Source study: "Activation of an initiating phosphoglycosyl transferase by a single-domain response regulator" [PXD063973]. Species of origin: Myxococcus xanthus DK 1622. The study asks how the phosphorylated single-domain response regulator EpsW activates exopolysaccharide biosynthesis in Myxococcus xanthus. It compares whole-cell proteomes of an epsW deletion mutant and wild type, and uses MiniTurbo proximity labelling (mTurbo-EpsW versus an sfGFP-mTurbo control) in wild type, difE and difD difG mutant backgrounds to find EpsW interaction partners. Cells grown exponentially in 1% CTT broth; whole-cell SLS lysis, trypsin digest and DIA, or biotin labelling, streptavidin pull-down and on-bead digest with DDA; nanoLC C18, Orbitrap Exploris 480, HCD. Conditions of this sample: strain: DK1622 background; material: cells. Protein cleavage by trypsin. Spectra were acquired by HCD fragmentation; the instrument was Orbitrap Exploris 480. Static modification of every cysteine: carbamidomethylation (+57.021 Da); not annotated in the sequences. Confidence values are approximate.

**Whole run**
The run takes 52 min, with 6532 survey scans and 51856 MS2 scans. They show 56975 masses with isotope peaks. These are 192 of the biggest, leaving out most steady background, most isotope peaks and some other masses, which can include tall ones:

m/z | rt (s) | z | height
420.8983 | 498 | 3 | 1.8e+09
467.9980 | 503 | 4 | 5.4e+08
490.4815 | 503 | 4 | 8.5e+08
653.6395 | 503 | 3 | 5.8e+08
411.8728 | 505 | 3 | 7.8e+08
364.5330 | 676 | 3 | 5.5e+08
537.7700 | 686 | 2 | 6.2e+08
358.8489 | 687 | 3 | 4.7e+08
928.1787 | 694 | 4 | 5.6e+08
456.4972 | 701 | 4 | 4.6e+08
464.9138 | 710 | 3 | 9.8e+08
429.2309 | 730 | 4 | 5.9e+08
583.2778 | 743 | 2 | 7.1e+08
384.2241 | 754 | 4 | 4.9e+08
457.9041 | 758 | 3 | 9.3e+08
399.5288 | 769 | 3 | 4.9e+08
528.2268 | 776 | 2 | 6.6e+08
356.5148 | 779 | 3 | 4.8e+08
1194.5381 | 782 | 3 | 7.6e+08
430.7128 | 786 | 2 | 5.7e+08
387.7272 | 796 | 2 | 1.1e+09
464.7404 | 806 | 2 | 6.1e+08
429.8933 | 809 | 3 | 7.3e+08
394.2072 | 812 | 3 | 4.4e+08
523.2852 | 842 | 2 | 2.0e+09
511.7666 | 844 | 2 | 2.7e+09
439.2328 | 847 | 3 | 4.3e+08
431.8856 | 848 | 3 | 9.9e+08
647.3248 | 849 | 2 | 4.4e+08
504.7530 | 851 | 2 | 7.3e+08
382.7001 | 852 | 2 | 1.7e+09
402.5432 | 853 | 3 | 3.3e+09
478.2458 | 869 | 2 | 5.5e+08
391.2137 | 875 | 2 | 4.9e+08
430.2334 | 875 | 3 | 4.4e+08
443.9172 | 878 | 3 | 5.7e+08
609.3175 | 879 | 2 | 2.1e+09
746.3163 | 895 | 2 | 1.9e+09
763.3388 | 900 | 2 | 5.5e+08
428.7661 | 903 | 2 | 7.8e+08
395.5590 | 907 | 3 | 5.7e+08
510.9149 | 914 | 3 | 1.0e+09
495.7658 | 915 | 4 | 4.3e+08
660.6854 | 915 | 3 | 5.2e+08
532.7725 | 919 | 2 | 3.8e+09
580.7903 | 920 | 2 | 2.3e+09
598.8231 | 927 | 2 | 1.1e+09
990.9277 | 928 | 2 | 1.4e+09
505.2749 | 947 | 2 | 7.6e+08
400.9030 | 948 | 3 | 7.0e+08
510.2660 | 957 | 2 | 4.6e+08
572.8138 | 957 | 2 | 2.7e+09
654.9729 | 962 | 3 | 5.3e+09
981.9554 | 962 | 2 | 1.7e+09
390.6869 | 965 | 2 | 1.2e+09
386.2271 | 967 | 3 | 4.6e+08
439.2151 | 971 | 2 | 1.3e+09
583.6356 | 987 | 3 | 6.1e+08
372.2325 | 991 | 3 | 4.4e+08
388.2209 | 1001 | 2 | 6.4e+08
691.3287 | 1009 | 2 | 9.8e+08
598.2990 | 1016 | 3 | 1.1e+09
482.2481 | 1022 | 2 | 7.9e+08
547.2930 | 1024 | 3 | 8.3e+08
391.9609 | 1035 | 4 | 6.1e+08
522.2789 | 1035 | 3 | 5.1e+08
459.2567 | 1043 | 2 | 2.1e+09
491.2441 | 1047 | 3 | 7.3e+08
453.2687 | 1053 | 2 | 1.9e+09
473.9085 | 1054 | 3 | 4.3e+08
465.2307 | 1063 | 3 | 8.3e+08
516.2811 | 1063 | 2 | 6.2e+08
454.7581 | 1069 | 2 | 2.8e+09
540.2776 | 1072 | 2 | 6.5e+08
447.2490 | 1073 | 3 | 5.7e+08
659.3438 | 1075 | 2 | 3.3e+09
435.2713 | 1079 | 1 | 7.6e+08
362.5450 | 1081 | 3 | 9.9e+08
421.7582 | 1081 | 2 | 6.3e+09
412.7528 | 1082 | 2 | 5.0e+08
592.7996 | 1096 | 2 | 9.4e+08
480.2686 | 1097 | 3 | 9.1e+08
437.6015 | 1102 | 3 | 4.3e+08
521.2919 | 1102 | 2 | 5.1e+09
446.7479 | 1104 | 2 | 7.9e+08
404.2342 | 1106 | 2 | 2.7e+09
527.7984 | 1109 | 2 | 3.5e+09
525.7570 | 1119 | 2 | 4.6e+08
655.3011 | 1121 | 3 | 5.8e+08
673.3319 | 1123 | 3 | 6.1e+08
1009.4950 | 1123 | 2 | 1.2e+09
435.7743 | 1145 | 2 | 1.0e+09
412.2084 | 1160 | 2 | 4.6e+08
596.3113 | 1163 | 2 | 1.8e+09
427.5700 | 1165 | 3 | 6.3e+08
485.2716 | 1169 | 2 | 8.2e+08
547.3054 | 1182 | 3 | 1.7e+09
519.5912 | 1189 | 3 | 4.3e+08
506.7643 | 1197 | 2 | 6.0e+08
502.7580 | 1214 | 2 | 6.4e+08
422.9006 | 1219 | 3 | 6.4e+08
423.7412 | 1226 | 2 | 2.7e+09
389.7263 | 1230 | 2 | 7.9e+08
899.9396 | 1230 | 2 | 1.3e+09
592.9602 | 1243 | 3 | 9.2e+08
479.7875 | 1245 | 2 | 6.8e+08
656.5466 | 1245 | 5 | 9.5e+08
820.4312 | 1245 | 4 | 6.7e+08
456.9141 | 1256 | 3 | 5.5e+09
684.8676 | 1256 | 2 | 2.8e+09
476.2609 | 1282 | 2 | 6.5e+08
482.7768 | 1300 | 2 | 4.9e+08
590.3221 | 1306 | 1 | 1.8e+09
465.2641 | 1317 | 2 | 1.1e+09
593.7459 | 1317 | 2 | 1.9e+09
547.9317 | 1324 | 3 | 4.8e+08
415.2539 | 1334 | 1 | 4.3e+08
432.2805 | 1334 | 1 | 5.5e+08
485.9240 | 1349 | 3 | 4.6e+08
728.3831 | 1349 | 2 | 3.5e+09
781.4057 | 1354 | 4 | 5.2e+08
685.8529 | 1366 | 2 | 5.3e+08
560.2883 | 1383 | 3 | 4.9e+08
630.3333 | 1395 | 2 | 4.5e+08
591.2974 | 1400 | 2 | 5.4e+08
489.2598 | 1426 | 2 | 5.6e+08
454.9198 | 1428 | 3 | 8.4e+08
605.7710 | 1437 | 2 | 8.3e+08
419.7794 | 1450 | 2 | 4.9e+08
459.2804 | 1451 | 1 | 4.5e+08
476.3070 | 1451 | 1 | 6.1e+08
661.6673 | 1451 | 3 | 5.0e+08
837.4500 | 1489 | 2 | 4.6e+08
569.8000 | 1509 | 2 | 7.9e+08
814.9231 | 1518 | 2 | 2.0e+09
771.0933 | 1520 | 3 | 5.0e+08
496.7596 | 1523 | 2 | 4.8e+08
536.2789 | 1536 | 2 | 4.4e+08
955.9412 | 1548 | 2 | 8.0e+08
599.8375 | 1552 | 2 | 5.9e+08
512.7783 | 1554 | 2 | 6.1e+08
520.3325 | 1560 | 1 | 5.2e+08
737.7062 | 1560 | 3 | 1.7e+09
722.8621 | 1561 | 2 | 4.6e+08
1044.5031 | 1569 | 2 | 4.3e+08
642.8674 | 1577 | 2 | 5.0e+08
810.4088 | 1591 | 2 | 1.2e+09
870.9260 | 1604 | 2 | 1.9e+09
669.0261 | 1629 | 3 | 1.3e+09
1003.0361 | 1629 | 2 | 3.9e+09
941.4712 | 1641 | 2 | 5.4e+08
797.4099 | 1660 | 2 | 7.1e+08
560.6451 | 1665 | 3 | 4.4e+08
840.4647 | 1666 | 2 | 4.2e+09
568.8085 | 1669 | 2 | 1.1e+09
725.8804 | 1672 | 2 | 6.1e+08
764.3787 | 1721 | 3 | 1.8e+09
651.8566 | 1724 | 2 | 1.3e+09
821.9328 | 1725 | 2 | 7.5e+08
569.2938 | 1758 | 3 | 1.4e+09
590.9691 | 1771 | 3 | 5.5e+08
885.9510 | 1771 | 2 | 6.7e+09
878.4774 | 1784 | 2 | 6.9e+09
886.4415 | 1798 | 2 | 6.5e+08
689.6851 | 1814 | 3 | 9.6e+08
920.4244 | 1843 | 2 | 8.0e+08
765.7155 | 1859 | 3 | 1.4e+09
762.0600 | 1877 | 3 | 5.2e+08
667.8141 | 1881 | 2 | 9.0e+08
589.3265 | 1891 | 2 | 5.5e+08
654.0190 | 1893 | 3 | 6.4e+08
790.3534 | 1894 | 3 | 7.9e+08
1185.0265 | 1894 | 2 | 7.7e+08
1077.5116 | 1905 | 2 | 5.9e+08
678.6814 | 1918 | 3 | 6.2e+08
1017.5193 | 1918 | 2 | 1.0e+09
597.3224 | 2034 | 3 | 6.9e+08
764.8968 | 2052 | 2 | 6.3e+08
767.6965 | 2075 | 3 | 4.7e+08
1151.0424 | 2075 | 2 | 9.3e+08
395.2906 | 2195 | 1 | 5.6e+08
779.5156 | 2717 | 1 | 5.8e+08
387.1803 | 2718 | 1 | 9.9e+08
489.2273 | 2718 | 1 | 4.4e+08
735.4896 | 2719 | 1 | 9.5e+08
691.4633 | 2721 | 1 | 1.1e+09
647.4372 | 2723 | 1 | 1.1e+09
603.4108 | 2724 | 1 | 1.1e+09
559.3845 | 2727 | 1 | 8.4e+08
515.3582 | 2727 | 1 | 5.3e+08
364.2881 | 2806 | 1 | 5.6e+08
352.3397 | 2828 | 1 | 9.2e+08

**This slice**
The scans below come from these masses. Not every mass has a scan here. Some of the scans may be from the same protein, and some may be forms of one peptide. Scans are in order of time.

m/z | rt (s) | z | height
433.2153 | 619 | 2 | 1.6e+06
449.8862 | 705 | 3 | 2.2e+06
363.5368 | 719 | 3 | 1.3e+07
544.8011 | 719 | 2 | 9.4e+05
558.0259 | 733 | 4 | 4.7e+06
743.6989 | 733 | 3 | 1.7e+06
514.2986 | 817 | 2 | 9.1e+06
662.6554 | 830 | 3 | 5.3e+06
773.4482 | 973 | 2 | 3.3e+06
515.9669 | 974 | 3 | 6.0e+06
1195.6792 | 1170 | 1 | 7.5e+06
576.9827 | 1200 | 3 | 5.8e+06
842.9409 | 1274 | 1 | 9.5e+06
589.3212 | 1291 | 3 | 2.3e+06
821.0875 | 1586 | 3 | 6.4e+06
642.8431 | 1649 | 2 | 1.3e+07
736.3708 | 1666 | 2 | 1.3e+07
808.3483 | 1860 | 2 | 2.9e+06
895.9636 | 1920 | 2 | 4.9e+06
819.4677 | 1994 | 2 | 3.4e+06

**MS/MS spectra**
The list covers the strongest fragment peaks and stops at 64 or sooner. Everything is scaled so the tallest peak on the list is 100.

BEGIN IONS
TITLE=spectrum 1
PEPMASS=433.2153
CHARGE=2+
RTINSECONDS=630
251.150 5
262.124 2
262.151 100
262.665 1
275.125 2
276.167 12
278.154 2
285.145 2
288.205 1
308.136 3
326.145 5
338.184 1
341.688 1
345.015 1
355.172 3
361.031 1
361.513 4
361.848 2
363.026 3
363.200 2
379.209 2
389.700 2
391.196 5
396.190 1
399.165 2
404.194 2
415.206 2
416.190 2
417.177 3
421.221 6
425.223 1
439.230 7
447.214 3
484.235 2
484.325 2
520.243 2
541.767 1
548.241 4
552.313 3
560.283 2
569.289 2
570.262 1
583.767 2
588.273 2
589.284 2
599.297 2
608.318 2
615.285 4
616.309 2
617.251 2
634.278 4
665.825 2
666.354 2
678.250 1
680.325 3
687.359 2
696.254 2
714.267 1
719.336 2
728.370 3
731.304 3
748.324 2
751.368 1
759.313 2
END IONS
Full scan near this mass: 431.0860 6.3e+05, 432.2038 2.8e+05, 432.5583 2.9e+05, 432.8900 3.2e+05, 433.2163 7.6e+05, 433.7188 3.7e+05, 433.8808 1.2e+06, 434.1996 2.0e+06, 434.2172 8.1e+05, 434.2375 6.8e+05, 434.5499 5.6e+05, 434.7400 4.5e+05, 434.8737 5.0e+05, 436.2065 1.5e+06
Annotated peaks: {"251.150": "b2", "278.154": "y2", "338.184": "b3", "425.223": "b4", "560.283": "a5", "570.262": "b5-H2O", "588.273": "b5", "615.285": "y5", "728.370": "y6"}
Putative IDs:
1) HLSSYMK (highly likely, 90%)
Further peaks fit a co-eluting peptide: THSLINNEDTR, 3+, precursor 433.88. Ions: y2 276.167, b3 326.145, y3 391.196, b4 439.230, b5 552.313, y5 634.278, y6 748.324

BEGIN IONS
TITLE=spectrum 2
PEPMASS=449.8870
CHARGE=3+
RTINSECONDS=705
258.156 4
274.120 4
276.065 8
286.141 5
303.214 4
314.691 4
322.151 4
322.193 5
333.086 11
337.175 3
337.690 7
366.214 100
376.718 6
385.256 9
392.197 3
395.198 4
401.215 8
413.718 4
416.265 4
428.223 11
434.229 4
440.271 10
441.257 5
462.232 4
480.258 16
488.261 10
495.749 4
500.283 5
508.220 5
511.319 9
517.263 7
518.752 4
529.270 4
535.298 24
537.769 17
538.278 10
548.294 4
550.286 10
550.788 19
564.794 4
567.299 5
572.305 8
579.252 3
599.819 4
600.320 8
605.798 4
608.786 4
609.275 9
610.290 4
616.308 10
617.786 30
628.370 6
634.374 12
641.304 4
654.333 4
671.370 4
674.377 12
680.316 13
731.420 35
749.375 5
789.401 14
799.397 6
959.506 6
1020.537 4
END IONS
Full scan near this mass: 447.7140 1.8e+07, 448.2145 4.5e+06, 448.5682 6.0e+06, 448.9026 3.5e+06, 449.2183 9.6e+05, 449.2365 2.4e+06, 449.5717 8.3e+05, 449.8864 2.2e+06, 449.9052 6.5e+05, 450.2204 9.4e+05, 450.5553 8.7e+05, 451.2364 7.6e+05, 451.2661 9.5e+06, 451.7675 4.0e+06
Annotated peaks: {"274.120": "b2", "286.141": "int(DGL)", "303.214": "y2", "333.086": "int(CDG)", "337.690": "y5++", "395.198": "y6++", "440.271": "y3", "480.258": "y8++", "511.319": "y4", "537.769": "y9++", "608.786": "y10-H2O++", "609.275": "y10-NH3++", "617.786": "y10++", "674.377": "y5", "789.401": "y6", "959.506": "y8"}
Putative IDs:
1) ICDGLDYAHRK (almost certain, 99%)

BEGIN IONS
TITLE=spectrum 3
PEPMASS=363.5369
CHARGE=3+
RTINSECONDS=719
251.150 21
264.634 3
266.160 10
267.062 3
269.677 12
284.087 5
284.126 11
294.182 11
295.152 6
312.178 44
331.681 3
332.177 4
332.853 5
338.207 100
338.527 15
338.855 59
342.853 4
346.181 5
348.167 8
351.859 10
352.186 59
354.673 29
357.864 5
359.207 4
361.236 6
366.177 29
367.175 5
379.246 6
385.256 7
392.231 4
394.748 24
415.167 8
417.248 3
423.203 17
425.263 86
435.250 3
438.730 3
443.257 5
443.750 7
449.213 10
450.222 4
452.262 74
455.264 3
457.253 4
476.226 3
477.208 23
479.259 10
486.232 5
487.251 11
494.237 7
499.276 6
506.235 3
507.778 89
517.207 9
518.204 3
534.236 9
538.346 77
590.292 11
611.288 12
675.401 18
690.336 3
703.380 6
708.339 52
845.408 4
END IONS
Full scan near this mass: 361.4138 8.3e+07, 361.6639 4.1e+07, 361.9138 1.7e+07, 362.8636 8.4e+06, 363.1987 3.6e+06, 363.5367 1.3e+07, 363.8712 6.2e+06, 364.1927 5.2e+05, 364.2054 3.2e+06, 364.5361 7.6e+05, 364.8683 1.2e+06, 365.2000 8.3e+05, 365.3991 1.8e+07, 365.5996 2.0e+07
Annotated peaks: {"251.150": "int(LH)", "269.677": "y4++", "284.087": "b3-NH3", "295.152": "y2-NH3", "312.178": "y2", "338.207": "y5++", "357.864": "p-NH3+++", "366.177": "int(DLH)", "394.748": "y6++", "425.263": "y3", "443.257": "y7-H2O++", "443.750": "y7-NH3++", "452.262": "y7++", "479.259": "int(DLHI)", "494.237": "int(QDLH)", "507.778": "y8-NH3++", "534.236": "b5-NH3", "538.346": "y4", "675.401": "y5"}
Putative IDs:
1) GQDLHIIHR (almost certain, 99%)

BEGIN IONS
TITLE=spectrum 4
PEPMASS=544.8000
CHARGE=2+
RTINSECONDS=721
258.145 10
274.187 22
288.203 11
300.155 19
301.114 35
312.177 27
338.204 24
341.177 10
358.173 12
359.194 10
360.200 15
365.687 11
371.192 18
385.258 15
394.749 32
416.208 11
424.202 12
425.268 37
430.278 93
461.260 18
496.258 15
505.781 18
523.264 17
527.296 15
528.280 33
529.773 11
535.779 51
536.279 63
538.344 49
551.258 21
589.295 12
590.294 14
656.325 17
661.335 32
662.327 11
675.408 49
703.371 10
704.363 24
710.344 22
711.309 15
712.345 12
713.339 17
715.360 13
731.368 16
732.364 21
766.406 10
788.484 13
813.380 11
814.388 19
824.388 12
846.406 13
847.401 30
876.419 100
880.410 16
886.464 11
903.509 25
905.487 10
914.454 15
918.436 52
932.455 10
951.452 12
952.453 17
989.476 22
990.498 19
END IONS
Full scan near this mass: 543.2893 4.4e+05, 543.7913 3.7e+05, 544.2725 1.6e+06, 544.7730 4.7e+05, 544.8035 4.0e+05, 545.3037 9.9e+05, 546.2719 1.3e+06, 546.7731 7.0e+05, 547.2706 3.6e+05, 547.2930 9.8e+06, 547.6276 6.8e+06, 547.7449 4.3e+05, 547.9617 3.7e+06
Same neutral mass as scan 3, at another charge and at about the same time. Recurring here: scan 3's y2, y3, y4, y5, y5++ and y6++.
Annotated peaks: {"301.114": "b3", "312.177": "y2", "338.204": "y5++", "394.749": "y6++", "425.268": "y3", "523.264": "a5", "536.279": "p-NH3++", "538.344": "y4", "551.258": "b5", "675.408": "y5", "788.484": "y6", "903.509": "y7"}
Putative IDs:
1) GQDLHIIHR (almost certain, 99%)

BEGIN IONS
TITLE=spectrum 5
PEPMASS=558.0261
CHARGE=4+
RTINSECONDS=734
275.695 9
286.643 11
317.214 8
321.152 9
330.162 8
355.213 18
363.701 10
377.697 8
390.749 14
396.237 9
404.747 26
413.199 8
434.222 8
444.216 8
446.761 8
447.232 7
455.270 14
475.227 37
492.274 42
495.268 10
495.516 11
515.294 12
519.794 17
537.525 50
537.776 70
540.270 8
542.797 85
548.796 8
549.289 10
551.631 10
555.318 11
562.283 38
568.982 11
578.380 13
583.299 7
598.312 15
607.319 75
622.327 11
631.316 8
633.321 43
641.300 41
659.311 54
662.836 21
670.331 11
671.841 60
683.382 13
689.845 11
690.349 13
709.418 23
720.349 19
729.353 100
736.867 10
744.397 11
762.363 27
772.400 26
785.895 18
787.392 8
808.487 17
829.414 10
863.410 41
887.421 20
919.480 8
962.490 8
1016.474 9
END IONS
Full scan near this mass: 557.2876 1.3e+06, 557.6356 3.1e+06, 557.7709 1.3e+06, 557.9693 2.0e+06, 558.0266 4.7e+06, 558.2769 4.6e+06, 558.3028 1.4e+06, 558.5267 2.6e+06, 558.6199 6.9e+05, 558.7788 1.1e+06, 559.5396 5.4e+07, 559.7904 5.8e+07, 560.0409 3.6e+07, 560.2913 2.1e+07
Annotated peaks: {"286.643": "b6++", "321.152": "b7-H2O++", "330.162": "b7++", "377.697": "b8-H2O++", "444.216": "b9++", "447.232": "a5", "475.227": "b5", "492.274": "y10++", "515.294": "y5", "542.797": "y11++", "598.312": "y12-H2O++", "607.319": "y12++", "631.316": "a7", "641.300": "b7-H2O", "659.311": "b7", "662.836": "y13-H2O++", "671.841": "y13++", "683.382": "y7", "720.349": "y14-H2O++", "729.353": "y14++", "744.397": "a8", "772.400": "b8", "785.895": "y15++", "829.414": "y16++", "887.421": "b9", "1016.474": "b10"}
Putative IDs:
1) SRGSSPSLDEETGSRPAPVSGR (highly likely, 90%)
Further peaks fit a co-eluting peptide: KRPPVMVTEAGATEGK, 3+, precursor 557.63. Ions: y4 434.222, y6 562.283, b5 578.380, y7 633.321, b6 709.418, y8 762.363, b7 808.487, y9 863.410

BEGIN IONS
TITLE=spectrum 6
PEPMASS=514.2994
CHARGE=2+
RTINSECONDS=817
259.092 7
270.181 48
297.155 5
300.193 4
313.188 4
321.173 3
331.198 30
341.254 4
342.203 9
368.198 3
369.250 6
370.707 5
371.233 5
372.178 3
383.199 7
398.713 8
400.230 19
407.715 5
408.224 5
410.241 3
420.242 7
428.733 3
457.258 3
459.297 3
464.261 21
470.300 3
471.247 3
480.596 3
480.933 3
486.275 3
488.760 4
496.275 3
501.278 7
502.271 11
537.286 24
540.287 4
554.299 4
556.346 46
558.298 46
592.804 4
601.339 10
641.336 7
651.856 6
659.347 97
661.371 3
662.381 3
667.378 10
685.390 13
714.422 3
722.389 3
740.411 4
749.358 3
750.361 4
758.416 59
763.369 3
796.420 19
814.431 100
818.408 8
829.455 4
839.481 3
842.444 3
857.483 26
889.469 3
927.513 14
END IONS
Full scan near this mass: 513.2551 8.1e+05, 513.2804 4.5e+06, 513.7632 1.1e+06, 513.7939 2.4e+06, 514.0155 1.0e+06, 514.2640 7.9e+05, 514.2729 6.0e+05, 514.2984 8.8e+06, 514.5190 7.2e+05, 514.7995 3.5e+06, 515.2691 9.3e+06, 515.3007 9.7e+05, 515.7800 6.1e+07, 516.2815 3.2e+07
Annotated peaks: {"270.181": "b3", "300.193": "int(VVT)", "321.173": "y7-H2O++", "341.254": "a4", "369.250": "b4", "370.707": "y8-H2O++", "400.230": "y4", "420.242": "y9-H2O++", "470.300": "b5", "501.278": "y5", "540.287": "y6-H2O", "558.298": "y6", "641.336": "y7-H2O", "659.347": "y7", "740.411": "y8-H2O", "758.416": "y8", "839.481": "y9-H2O", "857.483": "y9"}
Putative IDs:
1) AVVVTGTPAGR (almost certain, 99%)

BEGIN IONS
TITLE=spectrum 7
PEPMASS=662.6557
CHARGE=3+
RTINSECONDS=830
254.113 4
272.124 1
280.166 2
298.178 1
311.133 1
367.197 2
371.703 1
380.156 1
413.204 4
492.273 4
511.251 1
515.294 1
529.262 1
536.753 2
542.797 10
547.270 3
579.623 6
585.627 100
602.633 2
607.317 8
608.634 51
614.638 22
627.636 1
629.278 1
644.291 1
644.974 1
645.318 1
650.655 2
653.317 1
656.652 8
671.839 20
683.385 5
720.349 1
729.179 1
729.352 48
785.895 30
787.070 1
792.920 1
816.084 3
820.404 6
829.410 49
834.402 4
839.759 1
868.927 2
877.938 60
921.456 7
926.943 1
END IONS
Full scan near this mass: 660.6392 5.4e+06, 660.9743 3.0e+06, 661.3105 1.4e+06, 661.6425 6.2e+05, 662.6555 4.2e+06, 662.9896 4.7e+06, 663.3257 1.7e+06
Against scan 5, the neutral mass is about 243.13 Da lighter. Recurring here: that scan's y7, y10++, y11++, y12++, y13++, y14++, y15++ and y16++. Shifted by that mass: scan 5's b8 to 529.262 (b6 here), b9 to 644.291 (b7 here).
Annotated peaks: {"254.113": "int(SSP-H2O)", "272.124": "int(SSP)", "280.166": "int(PSL-H2O)", "298.178": "int(PSL)", "311.133": "b4-H2O", "413.204": "int(PSLD)", "492.273": "y10++", "511.251": "b6-H2O", "515.294": "y5", "529.262": "b6", "542.797": "y11++", "585.627": "y17+++", "607.317": "y12++", "614.638": "y18+++", "644.291": "b7", "656.652": "p-H2O+++", "671.839": "y13++", "683.385": "y7", "720.349": "y14-H2O++", "729.352": "y14++", "785.895": "y15++", "820.404": "y16-H2O++", "829.410": "y16++", "834.402": "b17++", "868.927": "y17-H2O++", "877.938": "y17++", "921.456": "y18++"}
Putative IDs:
1) GSSPSLDEETGSRPAPVSGR (almost certain, 99%)

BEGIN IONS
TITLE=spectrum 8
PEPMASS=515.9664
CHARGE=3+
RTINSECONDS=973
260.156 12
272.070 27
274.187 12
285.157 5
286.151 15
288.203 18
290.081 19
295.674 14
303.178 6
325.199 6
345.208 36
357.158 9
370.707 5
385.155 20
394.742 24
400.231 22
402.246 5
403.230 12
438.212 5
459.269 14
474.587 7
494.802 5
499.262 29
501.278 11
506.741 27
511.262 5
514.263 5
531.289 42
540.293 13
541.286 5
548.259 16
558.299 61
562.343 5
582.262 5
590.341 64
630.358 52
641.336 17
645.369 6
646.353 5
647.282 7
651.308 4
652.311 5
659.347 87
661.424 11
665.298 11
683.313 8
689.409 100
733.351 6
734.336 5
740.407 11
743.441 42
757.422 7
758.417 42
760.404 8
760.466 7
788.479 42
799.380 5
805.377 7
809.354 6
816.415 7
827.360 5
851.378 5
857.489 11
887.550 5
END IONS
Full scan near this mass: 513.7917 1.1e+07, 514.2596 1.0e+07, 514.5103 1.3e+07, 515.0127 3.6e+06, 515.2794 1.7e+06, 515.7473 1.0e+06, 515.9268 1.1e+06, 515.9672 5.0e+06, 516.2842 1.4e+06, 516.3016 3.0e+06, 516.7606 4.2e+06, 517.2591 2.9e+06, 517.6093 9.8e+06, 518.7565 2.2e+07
Relative to scan 6, the neutral mass is about 518.29 Da heavier. The peaks in common include scan 6's y4, y5, y6, y7, y8 and y9. Moved by the same mass: scan 6's b3 to 788.479 (b8 here), b4 to 887.550 (b9 here).
Annotated peaks: {"260.156": "b5++", "286.151": "y3-NH3", "295.674": "b6++", "303.178": "y3", "325.199": "b3", "345.208": "b7++", "370.707": "y8-H2O++", "394.742": "b8++", "400.231": "y4", "494.802": "b10++", "501.278": "y5", "540.293": "y6-H2O", "558.299": "y6", "562.343": "a6", "590.341": "b6", "641.336": "y7-H2O", "659.347": "y7", "689.409": "b7", "740.407": "y8-H2O", "758.417": "y8", "788.479": "b8", "857.489": "y9", "887.550": "b9"}
Putative IDs:
1) RAPPPAVVVTGTPAGR (almost certain, 99%)
Further peaks fit a co-eluting peptide: ECIVQEVR, 2+, precursor 516.76. Ions: y2 274.187, b2 290.081, y3 403.230, y4 531.289, y5 630.358, y6 743.441

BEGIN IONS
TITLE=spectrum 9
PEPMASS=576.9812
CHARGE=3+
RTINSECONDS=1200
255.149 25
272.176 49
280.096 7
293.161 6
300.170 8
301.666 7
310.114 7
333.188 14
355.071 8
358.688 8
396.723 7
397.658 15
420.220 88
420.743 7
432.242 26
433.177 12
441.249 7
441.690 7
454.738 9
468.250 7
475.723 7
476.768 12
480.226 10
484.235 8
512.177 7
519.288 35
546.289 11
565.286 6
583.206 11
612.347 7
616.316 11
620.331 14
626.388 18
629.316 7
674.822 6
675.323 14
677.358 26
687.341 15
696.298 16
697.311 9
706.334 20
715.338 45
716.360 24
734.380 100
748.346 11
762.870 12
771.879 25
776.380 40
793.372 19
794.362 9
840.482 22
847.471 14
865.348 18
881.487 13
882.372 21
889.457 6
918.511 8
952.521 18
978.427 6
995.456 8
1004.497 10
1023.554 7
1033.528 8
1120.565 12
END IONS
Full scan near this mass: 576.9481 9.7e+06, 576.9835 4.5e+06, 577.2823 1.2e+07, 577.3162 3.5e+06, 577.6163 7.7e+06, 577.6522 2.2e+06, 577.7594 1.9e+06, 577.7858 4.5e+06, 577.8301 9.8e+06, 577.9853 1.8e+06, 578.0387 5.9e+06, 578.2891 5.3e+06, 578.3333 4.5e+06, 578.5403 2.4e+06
Annotated peaks: {"420.743": "b8++", "519.288": "b10-NH3++", "546.289": "y5", "626.388": "b6", "675.323": "y6", "776.380": "y7", "840.482": "b8", "889.457": "y8", "1004.497": "y9"}
Putative IDs:
1) TTKPVVVDITEDNVAK (highly likely, 90%)

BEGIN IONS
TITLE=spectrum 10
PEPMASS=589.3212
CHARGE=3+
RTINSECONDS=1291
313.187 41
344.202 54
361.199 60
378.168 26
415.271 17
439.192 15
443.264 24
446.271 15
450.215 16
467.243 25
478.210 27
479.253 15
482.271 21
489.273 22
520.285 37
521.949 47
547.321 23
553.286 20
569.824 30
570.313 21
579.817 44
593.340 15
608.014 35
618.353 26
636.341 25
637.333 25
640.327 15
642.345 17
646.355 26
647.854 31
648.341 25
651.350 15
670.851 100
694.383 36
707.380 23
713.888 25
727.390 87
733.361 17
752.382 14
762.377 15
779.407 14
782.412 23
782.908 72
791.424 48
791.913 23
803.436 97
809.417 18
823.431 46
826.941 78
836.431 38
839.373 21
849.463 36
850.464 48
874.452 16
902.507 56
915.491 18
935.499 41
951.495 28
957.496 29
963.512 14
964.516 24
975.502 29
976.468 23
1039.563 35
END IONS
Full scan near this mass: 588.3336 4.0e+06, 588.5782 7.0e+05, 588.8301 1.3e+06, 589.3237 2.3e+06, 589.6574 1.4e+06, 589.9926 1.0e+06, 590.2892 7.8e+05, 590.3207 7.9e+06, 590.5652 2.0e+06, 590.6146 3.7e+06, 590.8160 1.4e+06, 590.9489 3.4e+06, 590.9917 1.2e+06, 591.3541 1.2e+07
Annotated peaks: {"313.187": "b3", "439.192": "int(SDVH)", "446.271": "y4", "482.271": "b9++", "520.285": "y10++", "547.321": "y5", "569.824": "y11++", "618.353": "y6", "670.851": "y13++", "727.390": "b7", "782.412": "y15-H2O++", "782.908": "y15-NH3++", "791.424": "y15++", "803.436": "y8", "826.941": "y16++", "902.507": "y9", "963.512": "b9", "1039.563": "y10"}
Putative IDs:
1) IAQLSDVHVGQATSALR (almost certain, 99%)

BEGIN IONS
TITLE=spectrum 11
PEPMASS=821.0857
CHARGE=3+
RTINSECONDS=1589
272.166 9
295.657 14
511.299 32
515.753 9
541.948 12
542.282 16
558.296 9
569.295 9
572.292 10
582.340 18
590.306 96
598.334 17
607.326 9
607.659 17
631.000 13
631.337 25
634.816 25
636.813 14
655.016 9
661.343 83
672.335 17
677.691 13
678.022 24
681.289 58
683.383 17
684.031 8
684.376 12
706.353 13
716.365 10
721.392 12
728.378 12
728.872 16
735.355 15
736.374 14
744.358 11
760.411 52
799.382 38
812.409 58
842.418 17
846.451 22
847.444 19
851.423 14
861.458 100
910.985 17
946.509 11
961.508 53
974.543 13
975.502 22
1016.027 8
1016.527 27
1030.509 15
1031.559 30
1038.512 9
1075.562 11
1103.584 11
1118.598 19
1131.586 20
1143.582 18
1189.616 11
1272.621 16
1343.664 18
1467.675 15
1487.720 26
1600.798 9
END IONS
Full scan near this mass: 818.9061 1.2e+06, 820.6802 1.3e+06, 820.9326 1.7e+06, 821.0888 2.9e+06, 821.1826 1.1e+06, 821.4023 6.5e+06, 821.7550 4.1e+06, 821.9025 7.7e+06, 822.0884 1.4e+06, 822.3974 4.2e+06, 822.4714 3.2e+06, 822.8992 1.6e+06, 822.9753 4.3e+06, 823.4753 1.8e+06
Annotated peaks: {"295.657": "y5++", "515.753": "b9++", "572.292": "b10++", "590.306": "y5", "636.813": "b11++", "661.343": "y6", "672.335": "b12++", "735.355": "b14-H2O++", "744.358": "b14++", "760.411": "y7", "842.418": "b16-H2O++", "851.423": "b16++", "861.458": "y8", "974.543": "y9", "1030.509": "b9", "1031.559": "y10", "1118.598": "y11", "1143.582": "b10", "1189.616": "y12", "1272.621": "b11", "1343.664": "b12", "1487.720": "b14", "1600.798": "b15"}
Putative IDs:
1) YAGIERPDQIEASGITVAPGFNR (highly likely, 90%)
Further peaks fit a co-eluting peptide: RGQGPETTIVHHAAPAPVAASVGVEYTAPAAPR, 4+, precursor 820.43. Ions: y5 511.299, y6 582.340, y7 683.383, y8 846.451, y11 1131.586

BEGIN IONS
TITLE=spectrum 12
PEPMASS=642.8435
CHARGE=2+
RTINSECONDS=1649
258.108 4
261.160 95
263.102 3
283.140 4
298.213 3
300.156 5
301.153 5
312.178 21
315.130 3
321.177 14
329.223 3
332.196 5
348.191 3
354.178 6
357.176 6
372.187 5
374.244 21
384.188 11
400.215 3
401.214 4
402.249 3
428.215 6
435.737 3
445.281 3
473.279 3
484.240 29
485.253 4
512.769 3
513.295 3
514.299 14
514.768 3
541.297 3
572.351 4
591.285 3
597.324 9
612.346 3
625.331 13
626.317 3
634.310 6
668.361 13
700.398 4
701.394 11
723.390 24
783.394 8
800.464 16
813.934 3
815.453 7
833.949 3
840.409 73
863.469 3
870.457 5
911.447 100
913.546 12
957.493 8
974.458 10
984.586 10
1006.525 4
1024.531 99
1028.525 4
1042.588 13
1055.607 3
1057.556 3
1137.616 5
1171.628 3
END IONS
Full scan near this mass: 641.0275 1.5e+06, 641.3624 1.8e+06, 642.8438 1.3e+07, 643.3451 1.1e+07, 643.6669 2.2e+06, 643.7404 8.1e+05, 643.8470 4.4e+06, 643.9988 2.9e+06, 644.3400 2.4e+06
Annotated peaks: {"261.160": "b2", "298.213": "int(LLA)", "300.156": "int(DAI)", "315.130": "int(AGDA)", "321.177": "y3", "348.191": "int(AIY)", "357.176": "int(LAGD)", "374.244": "b3", "445.281": "b4", "484.240": "y4", "512.769": "y10++", "597.324": "y5", "668.361": "y6", "783.394": "y7", "840.409": "y8", "911.447": "y9", "1006.525": "y10-H2O", "1024.531": "y10", "1137.616": "y11"}
Putative IDs:
1) FLLAGDAIYSSK (almost certain, 99%)
Further peaks fit a co-eluting peptide: SAAAALVEVAVQR, 2+, precursor 642.87. Ions: b4 301.153, b5 372.187, y3 402.249, y5 572.351, y6 701.394, y7 800.464, y8 913.546, y9 984.586

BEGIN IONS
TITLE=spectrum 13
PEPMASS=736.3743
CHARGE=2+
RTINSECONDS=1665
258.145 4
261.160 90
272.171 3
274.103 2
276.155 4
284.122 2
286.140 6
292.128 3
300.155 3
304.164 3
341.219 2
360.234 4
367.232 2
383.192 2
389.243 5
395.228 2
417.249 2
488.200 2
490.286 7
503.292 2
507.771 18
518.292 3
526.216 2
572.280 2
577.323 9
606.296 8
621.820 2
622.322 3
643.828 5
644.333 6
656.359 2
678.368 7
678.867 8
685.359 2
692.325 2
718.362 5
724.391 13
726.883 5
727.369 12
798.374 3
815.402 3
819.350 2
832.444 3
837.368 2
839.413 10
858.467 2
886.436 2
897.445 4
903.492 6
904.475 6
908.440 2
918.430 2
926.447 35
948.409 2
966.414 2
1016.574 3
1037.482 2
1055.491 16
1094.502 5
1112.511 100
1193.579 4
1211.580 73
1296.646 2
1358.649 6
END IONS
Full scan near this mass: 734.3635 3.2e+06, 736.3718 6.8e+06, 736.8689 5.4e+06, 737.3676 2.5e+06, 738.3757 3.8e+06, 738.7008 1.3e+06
Annotated peaks: {"258.145": "y2-H2O", "261.160": "b2", "274.103": "int(GES)", "276.155": "y2", "286.140": "int(VGE)", "304.164": "int(FVG)", "360.234": "b3", "389.243": "y3", "417.249": "b4", "490.286": "y4", "577.323": "y5", "606.296": "y11++", "724.391": "y6", "727.369": "p-H2O++", "839.413": "y7", "908.440": "y8-H2O", "926.447": "y8", "1037.482": "y9-H2O", "1055.491": "y9", "1094.502": "y10-H2O", "1112.511": "y10", "1193.579": "y11-H2O", "1211.580": "y11", "1358.649": "y12"}
Putative IDs:
1) LFVGESDFSTLEK (highly likely, 90%)

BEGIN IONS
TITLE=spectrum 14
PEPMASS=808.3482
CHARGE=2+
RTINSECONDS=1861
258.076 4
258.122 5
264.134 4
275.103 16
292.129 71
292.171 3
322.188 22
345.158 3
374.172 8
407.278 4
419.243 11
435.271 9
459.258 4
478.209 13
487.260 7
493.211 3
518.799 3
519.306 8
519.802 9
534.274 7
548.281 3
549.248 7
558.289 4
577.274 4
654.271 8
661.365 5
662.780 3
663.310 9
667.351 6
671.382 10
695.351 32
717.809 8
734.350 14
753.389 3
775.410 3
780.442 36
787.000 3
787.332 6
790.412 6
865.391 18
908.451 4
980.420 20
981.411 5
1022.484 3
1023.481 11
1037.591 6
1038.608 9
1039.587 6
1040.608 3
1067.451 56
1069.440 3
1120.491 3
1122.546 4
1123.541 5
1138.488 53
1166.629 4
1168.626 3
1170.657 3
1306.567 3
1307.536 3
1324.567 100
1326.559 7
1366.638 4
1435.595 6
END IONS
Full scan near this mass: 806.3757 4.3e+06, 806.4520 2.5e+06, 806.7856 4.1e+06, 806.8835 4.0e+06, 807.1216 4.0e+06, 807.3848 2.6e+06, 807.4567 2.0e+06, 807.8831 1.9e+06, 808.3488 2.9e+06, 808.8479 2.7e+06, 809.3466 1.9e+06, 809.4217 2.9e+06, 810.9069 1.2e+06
Annotated peaks: {"258.122": "int(WA)", "264.134": "a2", "275.103": "b2-NH3", "292.129": "b2", "345.158": "int(WAS)", "419.243": "y3", "478.209": "b3", "534.274": "y4", "549.248": "b4", "654.271": "y11-NH3++", "663.310": "y5", "717.809": "y12-H2O++", "734.350": "y6", "865.391": "y7", "980.420": "y8", "1067.451": "y9", "1138.488": "y10", "1306.567": "y11-H2O", "1307.536": "y11-NH3", "1324.567": "y11", "1435.595": "y12-NH3"}
Putative IDs:
1) YQWASDMAEDLMR (almost certain, 99%)

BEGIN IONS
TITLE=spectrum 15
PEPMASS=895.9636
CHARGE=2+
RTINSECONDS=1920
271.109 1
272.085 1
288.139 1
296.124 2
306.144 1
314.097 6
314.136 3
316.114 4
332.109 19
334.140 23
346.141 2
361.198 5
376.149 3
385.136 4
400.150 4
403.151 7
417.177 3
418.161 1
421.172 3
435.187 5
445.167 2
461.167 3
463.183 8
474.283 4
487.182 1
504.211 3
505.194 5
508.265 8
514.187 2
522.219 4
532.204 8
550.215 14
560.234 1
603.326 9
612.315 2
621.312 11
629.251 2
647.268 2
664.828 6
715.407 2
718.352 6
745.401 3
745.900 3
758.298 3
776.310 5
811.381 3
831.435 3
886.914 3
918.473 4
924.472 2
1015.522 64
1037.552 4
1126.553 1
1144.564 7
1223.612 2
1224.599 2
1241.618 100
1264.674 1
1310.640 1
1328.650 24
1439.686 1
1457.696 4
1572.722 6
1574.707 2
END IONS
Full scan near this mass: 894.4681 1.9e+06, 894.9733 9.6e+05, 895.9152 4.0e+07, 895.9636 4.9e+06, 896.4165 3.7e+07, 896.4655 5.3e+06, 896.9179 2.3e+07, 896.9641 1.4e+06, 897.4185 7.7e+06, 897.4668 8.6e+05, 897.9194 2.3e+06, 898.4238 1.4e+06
Annotated peaks: {"745.401": "y13++", "745.900": "y13++ isotope", "811.381": "y7", "924.472": "y8", "1037.552": "y9", "1264.674": "y11"}
Putative IDs:
1) DVSPQNILISYEGEVK (highly likely, 90%)
Further peaks fit a co-eluting peptide: FADESPEPSLDELWR, 2+, precursor 895.91. Ions: b3 334.140, y2 361.198, b4 463.183, y3 474.283, b5 550.215, y4 603.326, b6 647.268, y5 718.352, b7 776.310, y6 831.435, y7 918.473, y8 1015.522, y9 1144.564, y10 1241.618, y11 1328.650, y12 1457.696, y13 1572.722

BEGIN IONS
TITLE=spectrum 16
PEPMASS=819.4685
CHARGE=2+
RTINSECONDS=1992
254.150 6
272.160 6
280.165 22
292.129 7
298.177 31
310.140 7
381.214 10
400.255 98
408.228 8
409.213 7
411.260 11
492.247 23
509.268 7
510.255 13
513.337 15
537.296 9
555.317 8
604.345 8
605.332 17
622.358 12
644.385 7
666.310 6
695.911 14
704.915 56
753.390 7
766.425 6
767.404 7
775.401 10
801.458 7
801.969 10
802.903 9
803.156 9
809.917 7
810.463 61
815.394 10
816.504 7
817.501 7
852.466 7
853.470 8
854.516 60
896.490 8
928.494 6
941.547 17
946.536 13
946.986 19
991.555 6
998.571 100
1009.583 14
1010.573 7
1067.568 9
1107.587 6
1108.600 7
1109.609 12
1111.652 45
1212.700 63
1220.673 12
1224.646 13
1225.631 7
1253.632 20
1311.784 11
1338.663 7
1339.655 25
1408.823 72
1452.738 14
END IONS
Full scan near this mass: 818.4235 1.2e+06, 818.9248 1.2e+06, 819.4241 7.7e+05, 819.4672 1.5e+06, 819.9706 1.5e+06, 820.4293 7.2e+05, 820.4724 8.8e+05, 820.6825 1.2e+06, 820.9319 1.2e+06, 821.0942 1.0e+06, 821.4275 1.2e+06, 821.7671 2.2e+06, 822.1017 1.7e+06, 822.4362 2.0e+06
Annotated peaks: {"254.150": "int(PVG)", "272.160": "int(TLG)", "280.165": "int(TPV-H2O)", "298.177": "int(TPV)", "310.140": "b3-NH3", "400.255": "y4", "408.228": "b4-H2O", "411.260": "int(PVTL)", "509.268": "b5-H2O", "510.255": "b5-NH3", "513.337": "y5", "555.317": "int(PVTLGS)", "622.358": "b6-H2O", "644.385": "y6", "695.911": "y14-H2O++", "704.915": "y14++", "810.463": "p-H2O++", "854.516": "y8", "941.547": "y9", "998.571": "y10", "1107.587": "b11-H2O", "1108.600": "b11-H2O isotope", "1111.652": "y11", "1212.700": "y12", "1220.673": "b12-H2O", "1408.823": "y14"}
Putative IDs:
1) QTPVTLGSPLMLPVGK (almost certain, 99%)

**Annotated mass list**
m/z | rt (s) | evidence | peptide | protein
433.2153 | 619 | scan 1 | HLSSYMK | Serine/threonine protein kinase (Q1D3A7)
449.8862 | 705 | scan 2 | ICDGLDYAHRK | Serine/threonine protein kinase (Q1D3A7)
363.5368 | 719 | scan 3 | GQDLHIIHR | Serine/threonine protein kinase (Q1D3A7)
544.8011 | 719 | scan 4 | GQDLHIIHR | Serine/threonine protein kinase (Q1D3A7)
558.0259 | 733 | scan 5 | SRGSSPSLDEETGSRPAPVSGR | Serine/threonine protein kinase (Q1D3A7)
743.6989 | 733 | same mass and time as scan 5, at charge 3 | SRGSSPSLDEETGSRPAPVSGR | Serine/threonine protein kinase (Q1D3A7)
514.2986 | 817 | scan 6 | AVVVTGTPAGR | Serine/threonine protein kinase (Q1D3A7)
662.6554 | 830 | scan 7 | GSSPSLDEETGSRPAPVSGR | Serine/threonine protein kinase (Q1D3A7)
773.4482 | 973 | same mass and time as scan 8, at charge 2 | RAPPPAVVVTGTPAGR | Serine/threonine protein kinase (Q1D3A7)
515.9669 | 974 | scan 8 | RAPPPAVVVTGTPAGR | Serine/threonine protein kinase (Q1D3A7)
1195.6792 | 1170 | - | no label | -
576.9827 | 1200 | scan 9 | TTKPVVVDITEDNVAK | Serine/threonine protein kinase (Q1D3A7)
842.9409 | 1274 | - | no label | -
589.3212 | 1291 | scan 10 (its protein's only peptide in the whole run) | IAQLSDVHVGQATSALR | Ser/Thr protein phosphatase family protein (Q1CWY6) (rests on one peptide)
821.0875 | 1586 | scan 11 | YAGIERPDQIEASGITVAPGFNR | Serine/threonine protein kinase (Q1D3A7)
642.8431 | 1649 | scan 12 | FLLAGDAIYSSK | Serine/threonine protein kinase (Q1D3A7)
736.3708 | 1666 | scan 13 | LFVGESDFSTLEK | Serine/threonine protein kinase (Q1D3A7)
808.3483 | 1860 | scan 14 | YQWASDMAEDLMR | Serine/threonine protein kinase (Q1D3A7)
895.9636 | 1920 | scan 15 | DVSPQNILISYEGEVK | Serine/threonine protein kinase (Q1D3A7)
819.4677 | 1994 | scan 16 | QTPVTLGSPLMLPVGK | Serine/threonine protein kinase (Q1D3A7)

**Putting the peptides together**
- Scans 1, 2, 3, 4, 5, 6, 7, 8, 9, 11, 12, 13, 14, 15 and 16: 14 peptides of Serine/threonine protein kinase (MXAN_4700, Q1D3A7). These scans cover residues 124-134, 139-163, 223-235, 271-302, 319-341, 346-361, 487-508, 893-908 and 919-934 of its 941 residues.